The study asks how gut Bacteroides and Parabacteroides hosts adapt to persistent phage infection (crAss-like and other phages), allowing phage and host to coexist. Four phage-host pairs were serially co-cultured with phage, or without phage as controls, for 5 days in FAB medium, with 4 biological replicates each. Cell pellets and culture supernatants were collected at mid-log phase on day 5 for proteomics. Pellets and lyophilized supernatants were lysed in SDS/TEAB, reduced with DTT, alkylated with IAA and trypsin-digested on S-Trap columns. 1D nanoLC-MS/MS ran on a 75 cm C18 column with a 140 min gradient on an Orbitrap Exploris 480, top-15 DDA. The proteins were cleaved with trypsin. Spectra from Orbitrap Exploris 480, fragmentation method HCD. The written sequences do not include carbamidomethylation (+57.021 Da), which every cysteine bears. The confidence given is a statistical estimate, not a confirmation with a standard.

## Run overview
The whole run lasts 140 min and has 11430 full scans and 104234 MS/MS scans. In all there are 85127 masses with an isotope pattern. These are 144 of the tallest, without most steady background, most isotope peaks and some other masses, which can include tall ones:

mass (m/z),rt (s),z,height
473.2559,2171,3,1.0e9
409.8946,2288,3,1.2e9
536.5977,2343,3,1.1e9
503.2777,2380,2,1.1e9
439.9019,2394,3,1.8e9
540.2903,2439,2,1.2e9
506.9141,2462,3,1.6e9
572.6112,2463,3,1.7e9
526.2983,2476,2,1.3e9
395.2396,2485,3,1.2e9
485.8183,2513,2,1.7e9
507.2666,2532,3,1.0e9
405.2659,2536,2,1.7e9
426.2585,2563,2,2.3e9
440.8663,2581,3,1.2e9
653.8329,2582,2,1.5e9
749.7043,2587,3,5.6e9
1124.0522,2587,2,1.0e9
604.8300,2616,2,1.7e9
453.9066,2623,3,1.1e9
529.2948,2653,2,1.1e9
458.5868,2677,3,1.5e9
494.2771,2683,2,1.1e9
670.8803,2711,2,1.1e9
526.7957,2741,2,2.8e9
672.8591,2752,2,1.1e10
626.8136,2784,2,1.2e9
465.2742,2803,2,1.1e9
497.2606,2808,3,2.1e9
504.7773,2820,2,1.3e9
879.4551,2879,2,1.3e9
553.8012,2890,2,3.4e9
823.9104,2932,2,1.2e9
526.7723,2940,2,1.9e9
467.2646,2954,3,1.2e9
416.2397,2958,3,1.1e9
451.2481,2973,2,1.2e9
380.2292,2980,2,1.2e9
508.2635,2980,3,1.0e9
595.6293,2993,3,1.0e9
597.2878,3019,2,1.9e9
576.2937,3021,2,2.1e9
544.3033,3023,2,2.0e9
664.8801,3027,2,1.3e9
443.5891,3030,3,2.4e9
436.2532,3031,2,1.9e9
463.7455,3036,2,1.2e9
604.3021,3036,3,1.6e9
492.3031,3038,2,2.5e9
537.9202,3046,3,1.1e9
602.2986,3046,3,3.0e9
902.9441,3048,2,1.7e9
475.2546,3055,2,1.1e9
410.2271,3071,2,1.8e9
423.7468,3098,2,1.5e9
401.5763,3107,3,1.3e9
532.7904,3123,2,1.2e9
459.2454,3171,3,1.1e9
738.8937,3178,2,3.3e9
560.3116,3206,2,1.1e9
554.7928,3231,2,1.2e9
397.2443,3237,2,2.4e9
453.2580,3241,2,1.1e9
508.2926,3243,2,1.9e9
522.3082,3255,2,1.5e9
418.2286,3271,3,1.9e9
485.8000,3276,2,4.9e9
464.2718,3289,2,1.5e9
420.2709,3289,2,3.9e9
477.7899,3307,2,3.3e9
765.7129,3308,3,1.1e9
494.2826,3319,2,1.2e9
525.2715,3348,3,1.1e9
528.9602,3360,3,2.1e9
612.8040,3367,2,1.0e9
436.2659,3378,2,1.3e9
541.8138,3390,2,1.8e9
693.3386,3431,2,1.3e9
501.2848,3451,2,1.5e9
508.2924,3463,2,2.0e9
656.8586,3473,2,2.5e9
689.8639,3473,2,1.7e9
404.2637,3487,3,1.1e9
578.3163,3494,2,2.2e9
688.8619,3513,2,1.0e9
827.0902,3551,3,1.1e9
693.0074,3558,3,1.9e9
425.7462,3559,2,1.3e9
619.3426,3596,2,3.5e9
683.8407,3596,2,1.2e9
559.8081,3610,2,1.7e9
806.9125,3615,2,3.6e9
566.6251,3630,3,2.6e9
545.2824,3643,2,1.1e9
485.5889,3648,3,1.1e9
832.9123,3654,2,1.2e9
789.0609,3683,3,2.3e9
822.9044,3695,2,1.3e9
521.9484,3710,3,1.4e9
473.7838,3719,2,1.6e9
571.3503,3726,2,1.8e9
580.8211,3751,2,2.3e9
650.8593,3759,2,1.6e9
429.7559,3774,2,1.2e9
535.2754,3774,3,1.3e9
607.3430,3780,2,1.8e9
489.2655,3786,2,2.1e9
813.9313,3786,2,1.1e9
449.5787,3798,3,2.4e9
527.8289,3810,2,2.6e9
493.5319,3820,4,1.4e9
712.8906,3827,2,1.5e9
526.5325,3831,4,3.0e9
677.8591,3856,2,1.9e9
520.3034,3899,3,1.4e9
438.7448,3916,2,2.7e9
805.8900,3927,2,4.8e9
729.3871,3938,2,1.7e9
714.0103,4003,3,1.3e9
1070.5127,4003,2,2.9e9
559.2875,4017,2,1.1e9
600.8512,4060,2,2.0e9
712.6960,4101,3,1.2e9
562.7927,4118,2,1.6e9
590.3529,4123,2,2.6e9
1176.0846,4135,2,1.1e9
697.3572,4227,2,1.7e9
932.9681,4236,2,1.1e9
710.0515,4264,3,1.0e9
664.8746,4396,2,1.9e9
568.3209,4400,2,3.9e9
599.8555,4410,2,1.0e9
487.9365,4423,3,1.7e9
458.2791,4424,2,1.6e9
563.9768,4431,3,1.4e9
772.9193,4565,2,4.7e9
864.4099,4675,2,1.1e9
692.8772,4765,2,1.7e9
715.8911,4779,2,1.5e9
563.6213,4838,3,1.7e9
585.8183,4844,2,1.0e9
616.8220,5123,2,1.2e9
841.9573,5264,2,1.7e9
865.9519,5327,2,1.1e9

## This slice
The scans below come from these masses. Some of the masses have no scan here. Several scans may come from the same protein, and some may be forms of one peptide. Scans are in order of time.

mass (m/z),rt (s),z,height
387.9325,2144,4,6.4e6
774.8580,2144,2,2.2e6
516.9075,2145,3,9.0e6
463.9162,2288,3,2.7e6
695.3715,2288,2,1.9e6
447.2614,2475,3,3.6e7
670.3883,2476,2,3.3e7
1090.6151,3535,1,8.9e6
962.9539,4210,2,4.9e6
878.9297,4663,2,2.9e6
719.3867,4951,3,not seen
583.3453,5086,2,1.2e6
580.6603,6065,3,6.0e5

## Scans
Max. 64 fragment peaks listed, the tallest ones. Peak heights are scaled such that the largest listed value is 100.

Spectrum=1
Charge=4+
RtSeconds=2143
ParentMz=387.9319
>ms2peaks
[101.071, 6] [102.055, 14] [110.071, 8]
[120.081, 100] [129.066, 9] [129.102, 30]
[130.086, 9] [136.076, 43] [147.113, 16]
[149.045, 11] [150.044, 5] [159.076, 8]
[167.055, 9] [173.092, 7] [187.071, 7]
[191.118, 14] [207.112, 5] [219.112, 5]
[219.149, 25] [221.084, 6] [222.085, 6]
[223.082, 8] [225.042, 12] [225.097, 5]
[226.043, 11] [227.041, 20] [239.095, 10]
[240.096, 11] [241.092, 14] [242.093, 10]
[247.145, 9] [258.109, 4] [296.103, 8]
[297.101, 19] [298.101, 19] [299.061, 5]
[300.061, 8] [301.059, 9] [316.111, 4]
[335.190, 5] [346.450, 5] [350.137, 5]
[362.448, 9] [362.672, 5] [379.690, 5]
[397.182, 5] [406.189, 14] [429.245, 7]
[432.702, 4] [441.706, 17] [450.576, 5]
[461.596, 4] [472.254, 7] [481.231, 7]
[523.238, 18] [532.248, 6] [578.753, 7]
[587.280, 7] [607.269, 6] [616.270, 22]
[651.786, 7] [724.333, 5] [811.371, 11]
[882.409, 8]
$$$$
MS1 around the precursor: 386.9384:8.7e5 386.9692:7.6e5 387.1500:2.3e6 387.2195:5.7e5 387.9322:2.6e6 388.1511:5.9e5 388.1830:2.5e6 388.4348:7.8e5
Match: VFAGEYASHDHSTK - 99%
Annotated peaks:
ion	m/z
internal-AG-CO	101.071
imm. E	102.055
imm. H	110.071
imm. F	120.081
internal-AG	129.066
y1-H2O	129.102
y1-NH3	130.086
imm. Y	136.076
y1	147.113
internal-AS	159.076
internal-GE	187.071
internal-FA-CO	191.118
internal-FA	219.112
a2	219.149
internal-SH	225.097
internal-AGE-H2O	240.096
b2	247.145
internal-AGE	258.109
y3	335.190
internal-GEY	350.137
y6^2	362.672
y7-H2O^2	397.182
y7^2	406.189
y8-H2O^2	432.702
y8^2	441.706
y4	472.254
y9^2	523.238
y10-H2O^2	578.753
y5	587.280
y11-H2O^2	607.269
y11^2	616.270
y12^2	651.786
y6	724.333
y7	811.371
y8	882.409

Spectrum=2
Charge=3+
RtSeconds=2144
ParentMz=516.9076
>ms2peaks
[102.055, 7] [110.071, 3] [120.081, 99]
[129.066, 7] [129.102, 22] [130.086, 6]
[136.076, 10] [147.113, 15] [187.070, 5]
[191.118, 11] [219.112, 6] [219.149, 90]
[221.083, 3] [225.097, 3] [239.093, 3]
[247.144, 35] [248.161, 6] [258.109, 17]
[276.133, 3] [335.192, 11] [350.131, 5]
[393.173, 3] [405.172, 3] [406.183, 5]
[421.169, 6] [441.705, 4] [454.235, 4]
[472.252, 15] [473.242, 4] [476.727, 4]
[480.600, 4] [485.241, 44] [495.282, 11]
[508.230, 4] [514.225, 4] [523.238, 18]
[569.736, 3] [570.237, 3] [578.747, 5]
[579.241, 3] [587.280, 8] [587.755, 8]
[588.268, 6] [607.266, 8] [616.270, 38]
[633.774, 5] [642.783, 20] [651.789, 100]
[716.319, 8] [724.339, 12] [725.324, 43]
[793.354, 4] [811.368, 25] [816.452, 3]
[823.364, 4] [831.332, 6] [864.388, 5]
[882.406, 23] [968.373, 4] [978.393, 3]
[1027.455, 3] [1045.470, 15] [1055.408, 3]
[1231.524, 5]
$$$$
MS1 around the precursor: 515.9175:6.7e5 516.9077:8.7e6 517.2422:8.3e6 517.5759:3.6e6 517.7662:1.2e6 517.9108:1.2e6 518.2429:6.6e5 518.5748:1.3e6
The same neutral mass as scan 1, in a different charge state and at about the same time. Shared peaks include scan 1's y6, y7, y7^2, y8, y8^2, y9^2, y11^2 and y12^2.
Match: VFAGEYASHDHSTK - 99%
Annotated peaks:
ion	m/z
imm. E	102.055
imm. H	110.071
imm. F	120.081
internal-AG	129.066
y1-H2O	129.102
y1-NH3	130.086
imm. Y	136.076
y1	147.113
internal-GE	187.070
internal-FA-CO	191.118
internal-FA	219.112
a2	219.149
internal-SH	225.097
b2	247.144
y2	248.161
internal-AGE	258.109
internal-FAG	276.133
y3	335.192
y7^2	406.183
internal-AGEY	421.169
y8^2	441.705
y4	472.252
y9^2	523.238
y10-NH3^2	579.241
y5	587.280
y10^2	587.755
y11-H2O^2	607.266
y11^2	616.270
y12-H2O^2	642.783
y12^2	651.789
y13-H2O^2	716.319
y6	724.339
y13^2	725.324
y7-H2O	793.354
y7	811.368
y8-H2O	864.388
y8	882.406
y9-H2O	1027.455
y9	1045.470
y11	1231.524

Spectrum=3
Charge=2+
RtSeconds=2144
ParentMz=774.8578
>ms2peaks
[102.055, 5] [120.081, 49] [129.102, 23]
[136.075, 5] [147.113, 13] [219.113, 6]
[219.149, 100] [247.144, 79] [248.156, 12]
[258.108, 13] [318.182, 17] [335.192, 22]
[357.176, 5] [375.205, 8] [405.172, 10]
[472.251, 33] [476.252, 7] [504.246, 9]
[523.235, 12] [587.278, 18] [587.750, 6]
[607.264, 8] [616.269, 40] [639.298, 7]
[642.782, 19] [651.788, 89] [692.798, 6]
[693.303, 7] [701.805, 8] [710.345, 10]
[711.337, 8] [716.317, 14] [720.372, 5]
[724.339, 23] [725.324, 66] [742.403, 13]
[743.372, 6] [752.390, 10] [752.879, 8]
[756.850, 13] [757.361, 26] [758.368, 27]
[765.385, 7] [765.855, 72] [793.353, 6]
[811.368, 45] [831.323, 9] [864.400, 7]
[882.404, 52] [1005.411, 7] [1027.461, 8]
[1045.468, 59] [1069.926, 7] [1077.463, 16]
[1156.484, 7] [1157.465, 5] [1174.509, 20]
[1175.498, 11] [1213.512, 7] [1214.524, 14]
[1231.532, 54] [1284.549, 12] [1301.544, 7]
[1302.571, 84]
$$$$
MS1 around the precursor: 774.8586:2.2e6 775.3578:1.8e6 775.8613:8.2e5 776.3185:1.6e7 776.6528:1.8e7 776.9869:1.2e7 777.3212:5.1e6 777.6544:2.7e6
The same neutral mass as scan 2, at another charge and at about the same time. The peaks in common include scan 2's y7, y8, y9, y9^2, y11, y11^2, y12^2 and y13^2.
Match: VFAGEYASHDHSTK - 99%
Annotated peaks:
ion	m/z
imm. E	102.055
imm. F	120.081
y1-H2O	129.102
imm. Y	136.075
y1	147.113
internal-FA	219.113
a2	219.149
b2	247.144
internal-AGE	258.108
b3	318.182
y3	335.192
b4	375.205
y4	472.251
a5	476.252
b5	504.246
y9^2	523.235
y5	587.278
y11-H2O^2	607.264
y11^2	616.269
y12-H2O^2	642.782
y12^2	651.788
b13-H2O^2	692.798
b13-H2O^2+i	693.303
b13^2	701.805
y13-H2O^2	716.317
y6	724.339
y13^2	725.324
parent-H2O^2	765.855
y7-H2O	793.353
y7	811.368
y8-H2O	864.400
y8	882.404
y9-H2O	1027.461
y9	1045.468
b10	1077.463
y10	1174.509
y11-H2O	1213.512
b11	1214.524
y11	1231.532
y12-H2O	1284.549
b12	1301.544
y12	1302.571

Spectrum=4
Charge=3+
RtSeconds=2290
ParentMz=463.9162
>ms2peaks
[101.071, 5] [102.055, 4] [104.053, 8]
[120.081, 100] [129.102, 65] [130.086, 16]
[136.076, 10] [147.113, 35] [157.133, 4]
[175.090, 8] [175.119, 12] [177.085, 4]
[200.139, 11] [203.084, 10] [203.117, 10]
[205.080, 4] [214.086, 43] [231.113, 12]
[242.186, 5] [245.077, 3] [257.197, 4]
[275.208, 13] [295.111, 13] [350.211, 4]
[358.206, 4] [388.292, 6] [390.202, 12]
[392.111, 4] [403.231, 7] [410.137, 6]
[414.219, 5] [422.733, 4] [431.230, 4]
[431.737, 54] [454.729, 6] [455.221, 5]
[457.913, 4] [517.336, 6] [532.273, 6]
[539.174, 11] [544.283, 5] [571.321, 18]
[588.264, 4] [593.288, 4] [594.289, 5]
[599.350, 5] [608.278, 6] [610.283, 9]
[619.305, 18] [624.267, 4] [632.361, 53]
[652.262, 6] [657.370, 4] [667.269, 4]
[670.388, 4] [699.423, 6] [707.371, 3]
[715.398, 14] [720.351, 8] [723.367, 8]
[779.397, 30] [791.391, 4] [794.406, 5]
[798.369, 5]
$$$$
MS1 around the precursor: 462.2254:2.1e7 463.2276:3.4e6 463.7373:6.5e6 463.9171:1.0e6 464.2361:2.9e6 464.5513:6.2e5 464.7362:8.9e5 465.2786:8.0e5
Match: KQLTQATSEIDR - 98%
Annotated peaks:
ion	m/z
imm. Q	101.071
imm. E	102.055
b2-H2O^2	120.081
y1	175.119
y3	403.231
parent-H2O^3	457.913
y4	532.273
b5	599.350
y5	619.305
b6	670.388
y6	720.351
y7	791.391
Likely co-fragmented peptide: FM[Oxidation]DEIKK/2 at m/z 463.74, with y1 147.113, y2 275.208, b2 295.111, y3 388.292, b3 410.137, y4 517.336, y5 632.361, b5 652.262, y6 779.397

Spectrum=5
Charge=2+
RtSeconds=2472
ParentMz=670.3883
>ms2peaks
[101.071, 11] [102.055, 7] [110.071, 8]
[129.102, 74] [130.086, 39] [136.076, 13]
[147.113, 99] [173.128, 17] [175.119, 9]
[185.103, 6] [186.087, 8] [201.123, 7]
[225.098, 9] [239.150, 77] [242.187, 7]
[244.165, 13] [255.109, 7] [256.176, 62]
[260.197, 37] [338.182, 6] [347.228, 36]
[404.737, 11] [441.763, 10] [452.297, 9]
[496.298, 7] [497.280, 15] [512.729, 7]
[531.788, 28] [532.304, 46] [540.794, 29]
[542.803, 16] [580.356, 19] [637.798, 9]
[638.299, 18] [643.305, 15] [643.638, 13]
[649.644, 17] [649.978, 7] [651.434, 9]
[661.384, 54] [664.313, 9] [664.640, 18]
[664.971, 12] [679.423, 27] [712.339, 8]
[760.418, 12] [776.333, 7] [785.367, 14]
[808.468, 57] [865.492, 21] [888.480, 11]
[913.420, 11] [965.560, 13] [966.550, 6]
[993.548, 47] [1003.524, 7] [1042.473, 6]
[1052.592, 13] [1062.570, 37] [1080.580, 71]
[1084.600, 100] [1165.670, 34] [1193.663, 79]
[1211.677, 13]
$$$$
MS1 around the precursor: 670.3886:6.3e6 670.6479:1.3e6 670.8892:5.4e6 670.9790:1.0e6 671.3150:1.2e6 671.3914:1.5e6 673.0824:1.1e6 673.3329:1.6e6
Match: VRPVQVEGQSLK - 99%
Annotated peaks:
ion	m/z
imm. Q	101.071
imm. E	102.055
y1-H2O	129.102
y1-NH3	130.086
y1	147.113
internal-SL-CO	173.128
internal-GQ	186.087
internal-SL	201.123
b2-NH3	239.150
y2-H2O	242.187
b2	256.176
y2	260.197
y3	347.228
b7^2	404.737
b4	452.297
b9^2	497.280
b10-H2O^2	531.788
y5	532.304
b10^2	540.794
y10^2	542.803
b5	580.356
a6	651.434
parent-H2O^2	661.384
b6	679.423
y7	760.418
b7	808.468
b8	865.492
y8	888.480
b9	993.548
b10-H2O	1062.570
b10	1080.580
y10	1084.600
a11	1165.670
b11	1193.663

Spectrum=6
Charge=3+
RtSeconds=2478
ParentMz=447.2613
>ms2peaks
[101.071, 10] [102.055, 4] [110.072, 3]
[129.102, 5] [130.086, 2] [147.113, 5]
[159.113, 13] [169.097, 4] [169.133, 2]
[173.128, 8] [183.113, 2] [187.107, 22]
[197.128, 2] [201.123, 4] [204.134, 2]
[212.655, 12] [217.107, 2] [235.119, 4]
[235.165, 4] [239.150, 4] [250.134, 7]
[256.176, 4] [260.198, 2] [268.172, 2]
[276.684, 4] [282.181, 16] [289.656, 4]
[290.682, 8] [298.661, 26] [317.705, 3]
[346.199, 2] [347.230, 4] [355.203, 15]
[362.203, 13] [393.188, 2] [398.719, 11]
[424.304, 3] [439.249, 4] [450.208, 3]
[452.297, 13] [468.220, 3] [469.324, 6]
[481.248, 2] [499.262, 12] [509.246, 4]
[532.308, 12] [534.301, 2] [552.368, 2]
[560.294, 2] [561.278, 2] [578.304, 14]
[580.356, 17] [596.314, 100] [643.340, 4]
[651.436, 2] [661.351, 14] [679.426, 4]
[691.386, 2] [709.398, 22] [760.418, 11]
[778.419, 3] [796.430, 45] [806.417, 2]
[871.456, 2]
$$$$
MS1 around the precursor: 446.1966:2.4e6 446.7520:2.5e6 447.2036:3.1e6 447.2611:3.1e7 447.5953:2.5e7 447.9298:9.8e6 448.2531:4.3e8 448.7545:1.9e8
The same neutral mass as scan 5, in a different charge state and at about the same time. Shared peaks include scan 5's b4, b5, b6, y1, y2, y3, y5 and y7.
Match: VRPVQVEGQSLK - 99%
Annotated peaks:
ion	m/z
imm. Q	101.071
imm. E	102.055
y1-H2O	129.102
y1-NH3	130.086
y1	147.113
b2-NH3	239.150
b2	256.176
y2	260.198
b5^2	290.682
y3	347.230
y10^3	362.203
a4	424.304
b4	452.297
y5	532.308
b5	580.356
y6-H2O	643.340
y6	661.351
b6	679.426
y7	760.418
y8-NH3	871.456

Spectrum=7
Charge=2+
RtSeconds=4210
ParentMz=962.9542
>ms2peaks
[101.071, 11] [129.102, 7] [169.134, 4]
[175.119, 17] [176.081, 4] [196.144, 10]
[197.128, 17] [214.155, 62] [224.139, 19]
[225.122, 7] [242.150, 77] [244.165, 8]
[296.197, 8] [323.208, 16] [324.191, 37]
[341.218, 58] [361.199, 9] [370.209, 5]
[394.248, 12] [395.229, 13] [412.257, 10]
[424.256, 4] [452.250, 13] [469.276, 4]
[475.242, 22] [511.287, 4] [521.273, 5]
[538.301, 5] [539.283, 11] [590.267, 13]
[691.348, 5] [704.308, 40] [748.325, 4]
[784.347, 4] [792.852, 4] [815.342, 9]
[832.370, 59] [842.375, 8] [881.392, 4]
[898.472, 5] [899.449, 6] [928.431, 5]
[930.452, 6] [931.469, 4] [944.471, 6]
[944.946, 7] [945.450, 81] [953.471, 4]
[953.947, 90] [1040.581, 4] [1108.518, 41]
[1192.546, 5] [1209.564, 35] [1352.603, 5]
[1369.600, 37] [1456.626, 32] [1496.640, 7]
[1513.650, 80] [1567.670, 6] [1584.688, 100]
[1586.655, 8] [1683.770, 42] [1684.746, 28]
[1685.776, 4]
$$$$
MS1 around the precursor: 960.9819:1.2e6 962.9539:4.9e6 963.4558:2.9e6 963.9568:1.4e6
Match: QLVAGSCTYLQNDNWR - 99%
Annotated peaks:
ion	m/z
a1	101.071
y1	175.119
a2	214.155
b2-H2O	224.139
b2-NH3	225.122
b2	242.150
b3-H2O	323.208
b3-NH3	324.191
b3	341.218
y2	361.199
b4-H2O	394.248
b4-NH3	395.229
b4	412.257
b5-NH3	452.250
b5	469.276
y3	475.242
b6-H2O	538.301
b6-NH3	539.283
y4	590.267
y5	704.308
y12-H2O^2	748.325
y13^2	792.852
y6-NH3	815.342
y6	832.370
y14^2	842.375
y7-NH3	928.431
y7	945.450
parent-H2O^2	953.947
y8	1108.518
y9-NH3	1192.546
y9	1209.564
y10	1369.600
y11	1456.626
y12-NH3	1496.640
y12	1513.650
y13-NH3	1567.670
y13	1584.688
y14	1683.770

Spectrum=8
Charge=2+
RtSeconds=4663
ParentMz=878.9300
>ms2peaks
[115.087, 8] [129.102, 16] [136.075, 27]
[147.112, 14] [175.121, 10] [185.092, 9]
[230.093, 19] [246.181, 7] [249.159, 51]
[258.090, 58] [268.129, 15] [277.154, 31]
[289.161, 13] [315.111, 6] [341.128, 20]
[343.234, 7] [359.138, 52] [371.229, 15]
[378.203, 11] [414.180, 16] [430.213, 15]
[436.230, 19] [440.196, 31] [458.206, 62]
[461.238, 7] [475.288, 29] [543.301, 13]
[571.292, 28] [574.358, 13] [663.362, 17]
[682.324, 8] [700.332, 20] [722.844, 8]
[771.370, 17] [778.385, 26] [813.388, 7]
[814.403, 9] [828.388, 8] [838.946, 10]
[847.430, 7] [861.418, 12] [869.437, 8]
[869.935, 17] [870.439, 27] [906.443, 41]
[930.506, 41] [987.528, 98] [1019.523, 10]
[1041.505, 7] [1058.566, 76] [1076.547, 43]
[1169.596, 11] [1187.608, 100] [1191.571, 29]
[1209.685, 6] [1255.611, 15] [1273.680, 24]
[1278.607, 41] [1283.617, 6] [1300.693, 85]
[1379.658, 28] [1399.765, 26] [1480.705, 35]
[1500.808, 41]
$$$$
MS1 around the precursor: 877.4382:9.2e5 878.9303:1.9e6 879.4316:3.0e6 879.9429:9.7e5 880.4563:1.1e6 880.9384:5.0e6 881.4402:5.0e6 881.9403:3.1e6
Match: LYTTSDGLQDNLFNR - 50% or LYTTSDGLQDNIFNR - 50%
Mass alone cannot separate the I and L versions.
Annotated peaks (best match):
ion	m/z
imm. Y	136.075
y1	175.121
a2	249.159
b2	277.154
y2	289.161
b3	378.203
y3	436.230
b4-H2O	461.238
y5	663.362
y6	778.385
y14-H2O^2	813.388
y7	906.443
y8	1019.523
y9	1076.547
y10	1191.571
y11	1278.607
y12	1379.658
y13	1480.705

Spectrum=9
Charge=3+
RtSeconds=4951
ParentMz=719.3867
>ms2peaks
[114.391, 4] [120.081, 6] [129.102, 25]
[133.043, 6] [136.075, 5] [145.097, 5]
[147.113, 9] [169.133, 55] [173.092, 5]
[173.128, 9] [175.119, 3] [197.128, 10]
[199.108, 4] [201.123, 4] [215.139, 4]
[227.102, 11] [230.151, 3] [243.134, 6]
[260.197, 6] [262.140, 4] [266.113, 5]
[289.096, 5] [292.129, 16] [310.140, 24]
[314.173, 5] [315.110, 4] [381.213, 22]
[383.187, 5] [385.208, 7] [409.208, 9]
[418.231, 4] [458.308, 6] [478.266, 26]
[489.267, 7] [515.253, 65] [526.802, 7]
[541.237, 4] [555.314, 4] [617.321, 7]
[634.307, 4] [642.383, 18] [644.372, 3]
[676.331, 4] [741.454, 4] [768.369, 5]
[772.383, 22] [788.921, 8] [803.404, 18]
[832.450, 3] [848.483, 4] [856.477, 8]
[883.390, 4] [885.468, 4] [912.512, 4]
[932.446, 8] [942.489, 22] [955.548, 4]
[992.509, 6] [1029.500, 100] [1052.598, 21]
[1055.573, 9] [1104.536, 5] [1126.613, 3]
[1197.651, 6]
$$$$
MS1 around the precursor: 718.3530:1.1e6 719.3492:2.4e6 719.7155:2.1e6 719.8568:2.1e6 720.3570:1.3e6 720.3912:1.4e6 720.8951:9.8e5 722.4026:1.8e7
Match: ATCQSDVTKLPVDVPGIDIK - 90%
Annotated peaks:
ion	m/z
y1-H2O	129.102
imm. C(cam)	133.043
a2	145.097
y1	147.113
b2	173.092
y2	260.197
b3-H2O	315.110
y10^2	526.802
y6	642.383
y7	741.454
y16^2	848.483
y8	856.477
y17^2	912.512
y9	955.548
y10	1052.598
b10	1104.536

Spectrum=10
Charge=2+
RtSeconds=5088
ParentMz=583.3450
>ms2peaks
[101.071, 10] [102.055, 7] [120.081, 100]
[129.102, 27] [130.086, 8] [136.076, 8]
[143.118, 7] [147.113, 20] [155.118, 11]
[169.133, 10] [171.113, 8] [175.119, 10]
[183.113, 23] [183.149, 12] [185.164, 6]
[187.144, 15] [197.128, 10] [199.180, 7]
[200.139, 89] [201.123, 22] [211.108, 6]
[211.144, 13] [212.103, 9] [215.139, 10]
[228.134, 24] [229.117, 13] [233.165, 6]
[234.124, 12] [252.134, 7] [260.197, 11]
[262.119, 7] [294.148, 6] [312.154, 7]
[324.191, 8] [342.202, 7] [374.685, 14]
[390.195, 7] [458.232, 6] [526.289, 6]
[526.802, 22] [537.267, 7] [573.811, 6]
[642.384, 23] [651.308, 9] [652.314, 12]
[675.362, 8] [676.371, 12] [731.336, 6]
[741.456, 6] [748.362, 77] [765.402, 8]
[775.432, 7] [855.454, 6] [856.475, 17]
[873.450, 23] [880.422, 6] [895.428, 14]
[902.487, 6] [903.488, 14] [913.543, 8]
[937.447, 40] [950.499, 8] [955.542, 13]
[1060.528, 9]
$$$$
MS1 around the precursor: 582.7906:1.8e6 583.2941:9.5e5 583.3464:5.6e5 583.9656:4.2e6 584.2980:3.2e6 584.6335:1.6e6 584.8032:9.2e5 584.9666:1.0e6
Compared with scan 9, the neutral mass is about 990.46 Da lighter. Recurring here: scan 9's y1, y2, y6, y7, y8, y9 and y10^2.
Match: LPVDVPGIDIK - 99%
Annotated peaks:
ion	m/z
y1-H2O	129.102
y1-NH3	130.086
y1	147.113
a2	183.149
b2	211.144
y2	260.197
y10^2	526.802
y6	642.384
y7	741.456
y8	856.475
y9	955.542
Likely co-fragmented peptide: EVLLGTNQFPNFNEK/3 at m/z 583.97, with b2 229.117, b3 342.202, y3 390.195, y4 537.267, y5 651.308, y6 748.362, b8 855.454, y7 895.428

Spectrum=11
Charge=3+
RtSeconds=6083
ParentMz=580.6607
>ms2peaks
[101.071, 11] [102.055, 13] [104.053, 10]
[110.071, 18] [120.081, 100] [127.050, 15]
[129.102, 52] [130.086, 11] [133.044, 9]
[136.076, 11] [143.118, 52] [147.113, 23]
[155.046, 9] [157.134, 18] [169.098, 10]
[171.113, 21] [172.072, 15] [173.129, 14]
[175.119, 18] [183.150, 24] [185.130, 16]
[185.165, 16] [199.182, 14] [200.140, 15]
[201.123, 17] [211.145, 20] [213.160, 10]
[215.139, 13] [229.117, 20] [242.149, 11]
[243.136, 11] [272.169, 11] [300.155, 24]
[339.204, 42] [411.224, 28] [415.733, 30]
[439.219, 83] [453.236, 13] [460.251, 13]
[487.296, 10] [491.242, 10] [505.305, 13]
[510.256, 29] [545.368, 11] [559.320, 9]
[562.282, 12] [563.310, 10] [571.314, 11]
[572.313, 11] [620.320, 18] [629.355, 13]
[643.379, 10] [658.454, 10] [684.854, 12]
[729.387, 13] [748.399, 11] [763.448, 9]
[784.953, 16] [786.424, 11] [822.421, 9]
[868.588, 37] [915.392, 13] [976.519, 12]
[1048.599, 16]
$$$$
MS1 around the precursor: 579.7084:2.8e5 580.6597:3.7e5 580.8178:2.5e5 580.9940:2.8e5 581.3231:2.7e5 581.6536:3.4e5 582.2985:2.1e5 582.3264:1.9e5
Match: GNFDTSHIPLILLTAK - 90%
Annotated peaks:
ion	m/z
imm. H	110.071
imm. F	120.081
y1-H2O	129.102
y1-NH3	130.086
y1	147.113
b2-NH3	155.046
b2	172.072
y2-H2O	200.140
y2-NH3	201.123
y5	545.368
y6	658.454
y14^2	784.953
y8	868.588

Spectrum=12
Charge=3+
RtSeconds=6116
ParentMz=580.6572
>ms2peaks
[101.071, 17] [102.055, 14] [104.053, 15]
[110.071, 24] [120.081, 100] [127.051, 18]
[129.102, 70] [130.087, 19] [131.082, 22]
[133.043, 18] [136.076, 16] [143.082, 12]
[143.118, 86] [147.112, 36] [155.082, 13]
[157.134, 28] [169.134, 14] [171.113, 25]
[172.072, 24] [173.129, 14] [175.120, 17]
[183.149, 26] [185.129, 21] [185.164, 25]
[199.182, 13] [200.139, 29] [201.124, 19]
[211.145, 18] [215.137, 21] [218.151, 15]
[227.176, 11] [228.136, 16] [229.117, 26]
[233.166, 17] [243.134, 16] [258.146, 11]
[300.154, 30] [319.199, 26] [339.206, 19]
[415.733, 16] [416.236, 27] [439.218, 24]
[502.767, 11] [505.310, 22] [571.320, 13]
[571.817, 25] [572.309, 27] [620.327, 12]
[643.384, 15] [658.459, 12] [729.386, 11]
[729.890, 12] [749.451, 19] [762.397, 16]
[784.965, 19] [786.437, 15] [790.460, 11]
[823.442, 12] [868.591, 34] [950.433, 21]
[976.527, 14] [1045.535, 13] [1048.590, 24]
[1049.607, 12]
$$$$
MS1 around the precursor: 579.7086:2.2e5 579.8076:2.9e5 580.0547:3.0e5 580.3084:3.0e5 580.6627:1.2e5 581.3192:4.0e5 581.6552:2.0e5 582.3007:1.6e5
Same precursor as scan 11. Recurring here: that scan's b2, y1, y6, y8 and y14^2.
Match: GNFDTSHIPLILLTAK - 90%
Annotated peaks:
ion	m/z
imm. H	110.071
imm. F	120.081
y1-H2O	129.102
y1-NH3	130.087
y1	147.112
b2	172.072
y2-H2O	200.139
y2-NH3	201.124
y2	218.151
y3	319.199
y6	658.459
y14^2	784.965
y8	868.591

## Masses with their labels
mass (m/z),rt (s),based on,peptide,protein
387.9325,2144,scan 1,VFAGEYASHDHSTK,non-reducing end alpha-L-arabinofuranosidase (A0A4Q5HIC7)
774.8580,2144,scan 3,VFAGEYASHDHSTK,non-reducing end alpha-L-arabinofuranosidase (A0A4Q5HIC7)
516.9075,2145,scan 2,VFAGEYASHDHSTK,non-reducing end alpha-L-arabinofuranosidase (A0A4Q5HIC7)
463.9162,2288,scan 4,KQLTQATSEIDR,Transporter (A0A4Q5HF87)
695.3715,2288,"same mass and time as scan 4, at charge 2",KQLTQATSEIDR,Transporter (A0A4Q5HF87)
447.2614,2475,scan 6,VRPVQVEGQSLK,non-reducing end alpha-L-arabinofuranosidase (A0A4Q5HIC7)
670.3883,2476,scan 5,VRPVQVEGQSLK,non-reducing end alpha-L-arabinofuranosidase (A0A4Q5HIC7)
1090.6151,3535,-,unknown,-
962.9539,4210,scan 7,QLVAGSCTYLQNDNWR,non-reducing end alpha-L-arabinofuranosidase (A0A4Q5HIC7)
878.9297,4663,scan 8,LYTTSDGLQDNLFNR (I or L uncertain),histidine kinase (A0A412YDU4)
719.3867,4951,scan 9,ATCQSDVTKLPVDVPGIDIK,Transporter (A0A4Q5HF87)
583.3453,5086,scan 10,LPVDVPGIDIK,Transporter (A0A4Q5HF87)
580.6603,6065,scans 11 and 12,GNFDTSHIPLILLTAK,histidine kinase (A0A412YDU4)

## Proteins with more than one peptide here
- Scans 1, 2, 3, 5, 6 and 7: 3 peptides of non-reducing end alpha-L-arabinofuranosidase (EAJ06_06930, A0A4Q5HIC7, Bacteroides intestinalis). These scans cover residues 448-461, 589-604 and 618-629 of its 643 residues.
- Scans 4, 9 and 10: 3 peptides of Transporter (EAJ06_12115, A0A4Q5HF87, Bacteroides intestinalis). These scans cover residues 70-89 and 116-127 of its 420 residues.
- Scans 8, 11 and 12: 2 peptides of histidine kinase (DWW10_08170, A0A412YDU4, Bacteroides intestinalis). These scans cover residues 649-663 and 1207-1222 of its 1399 residues.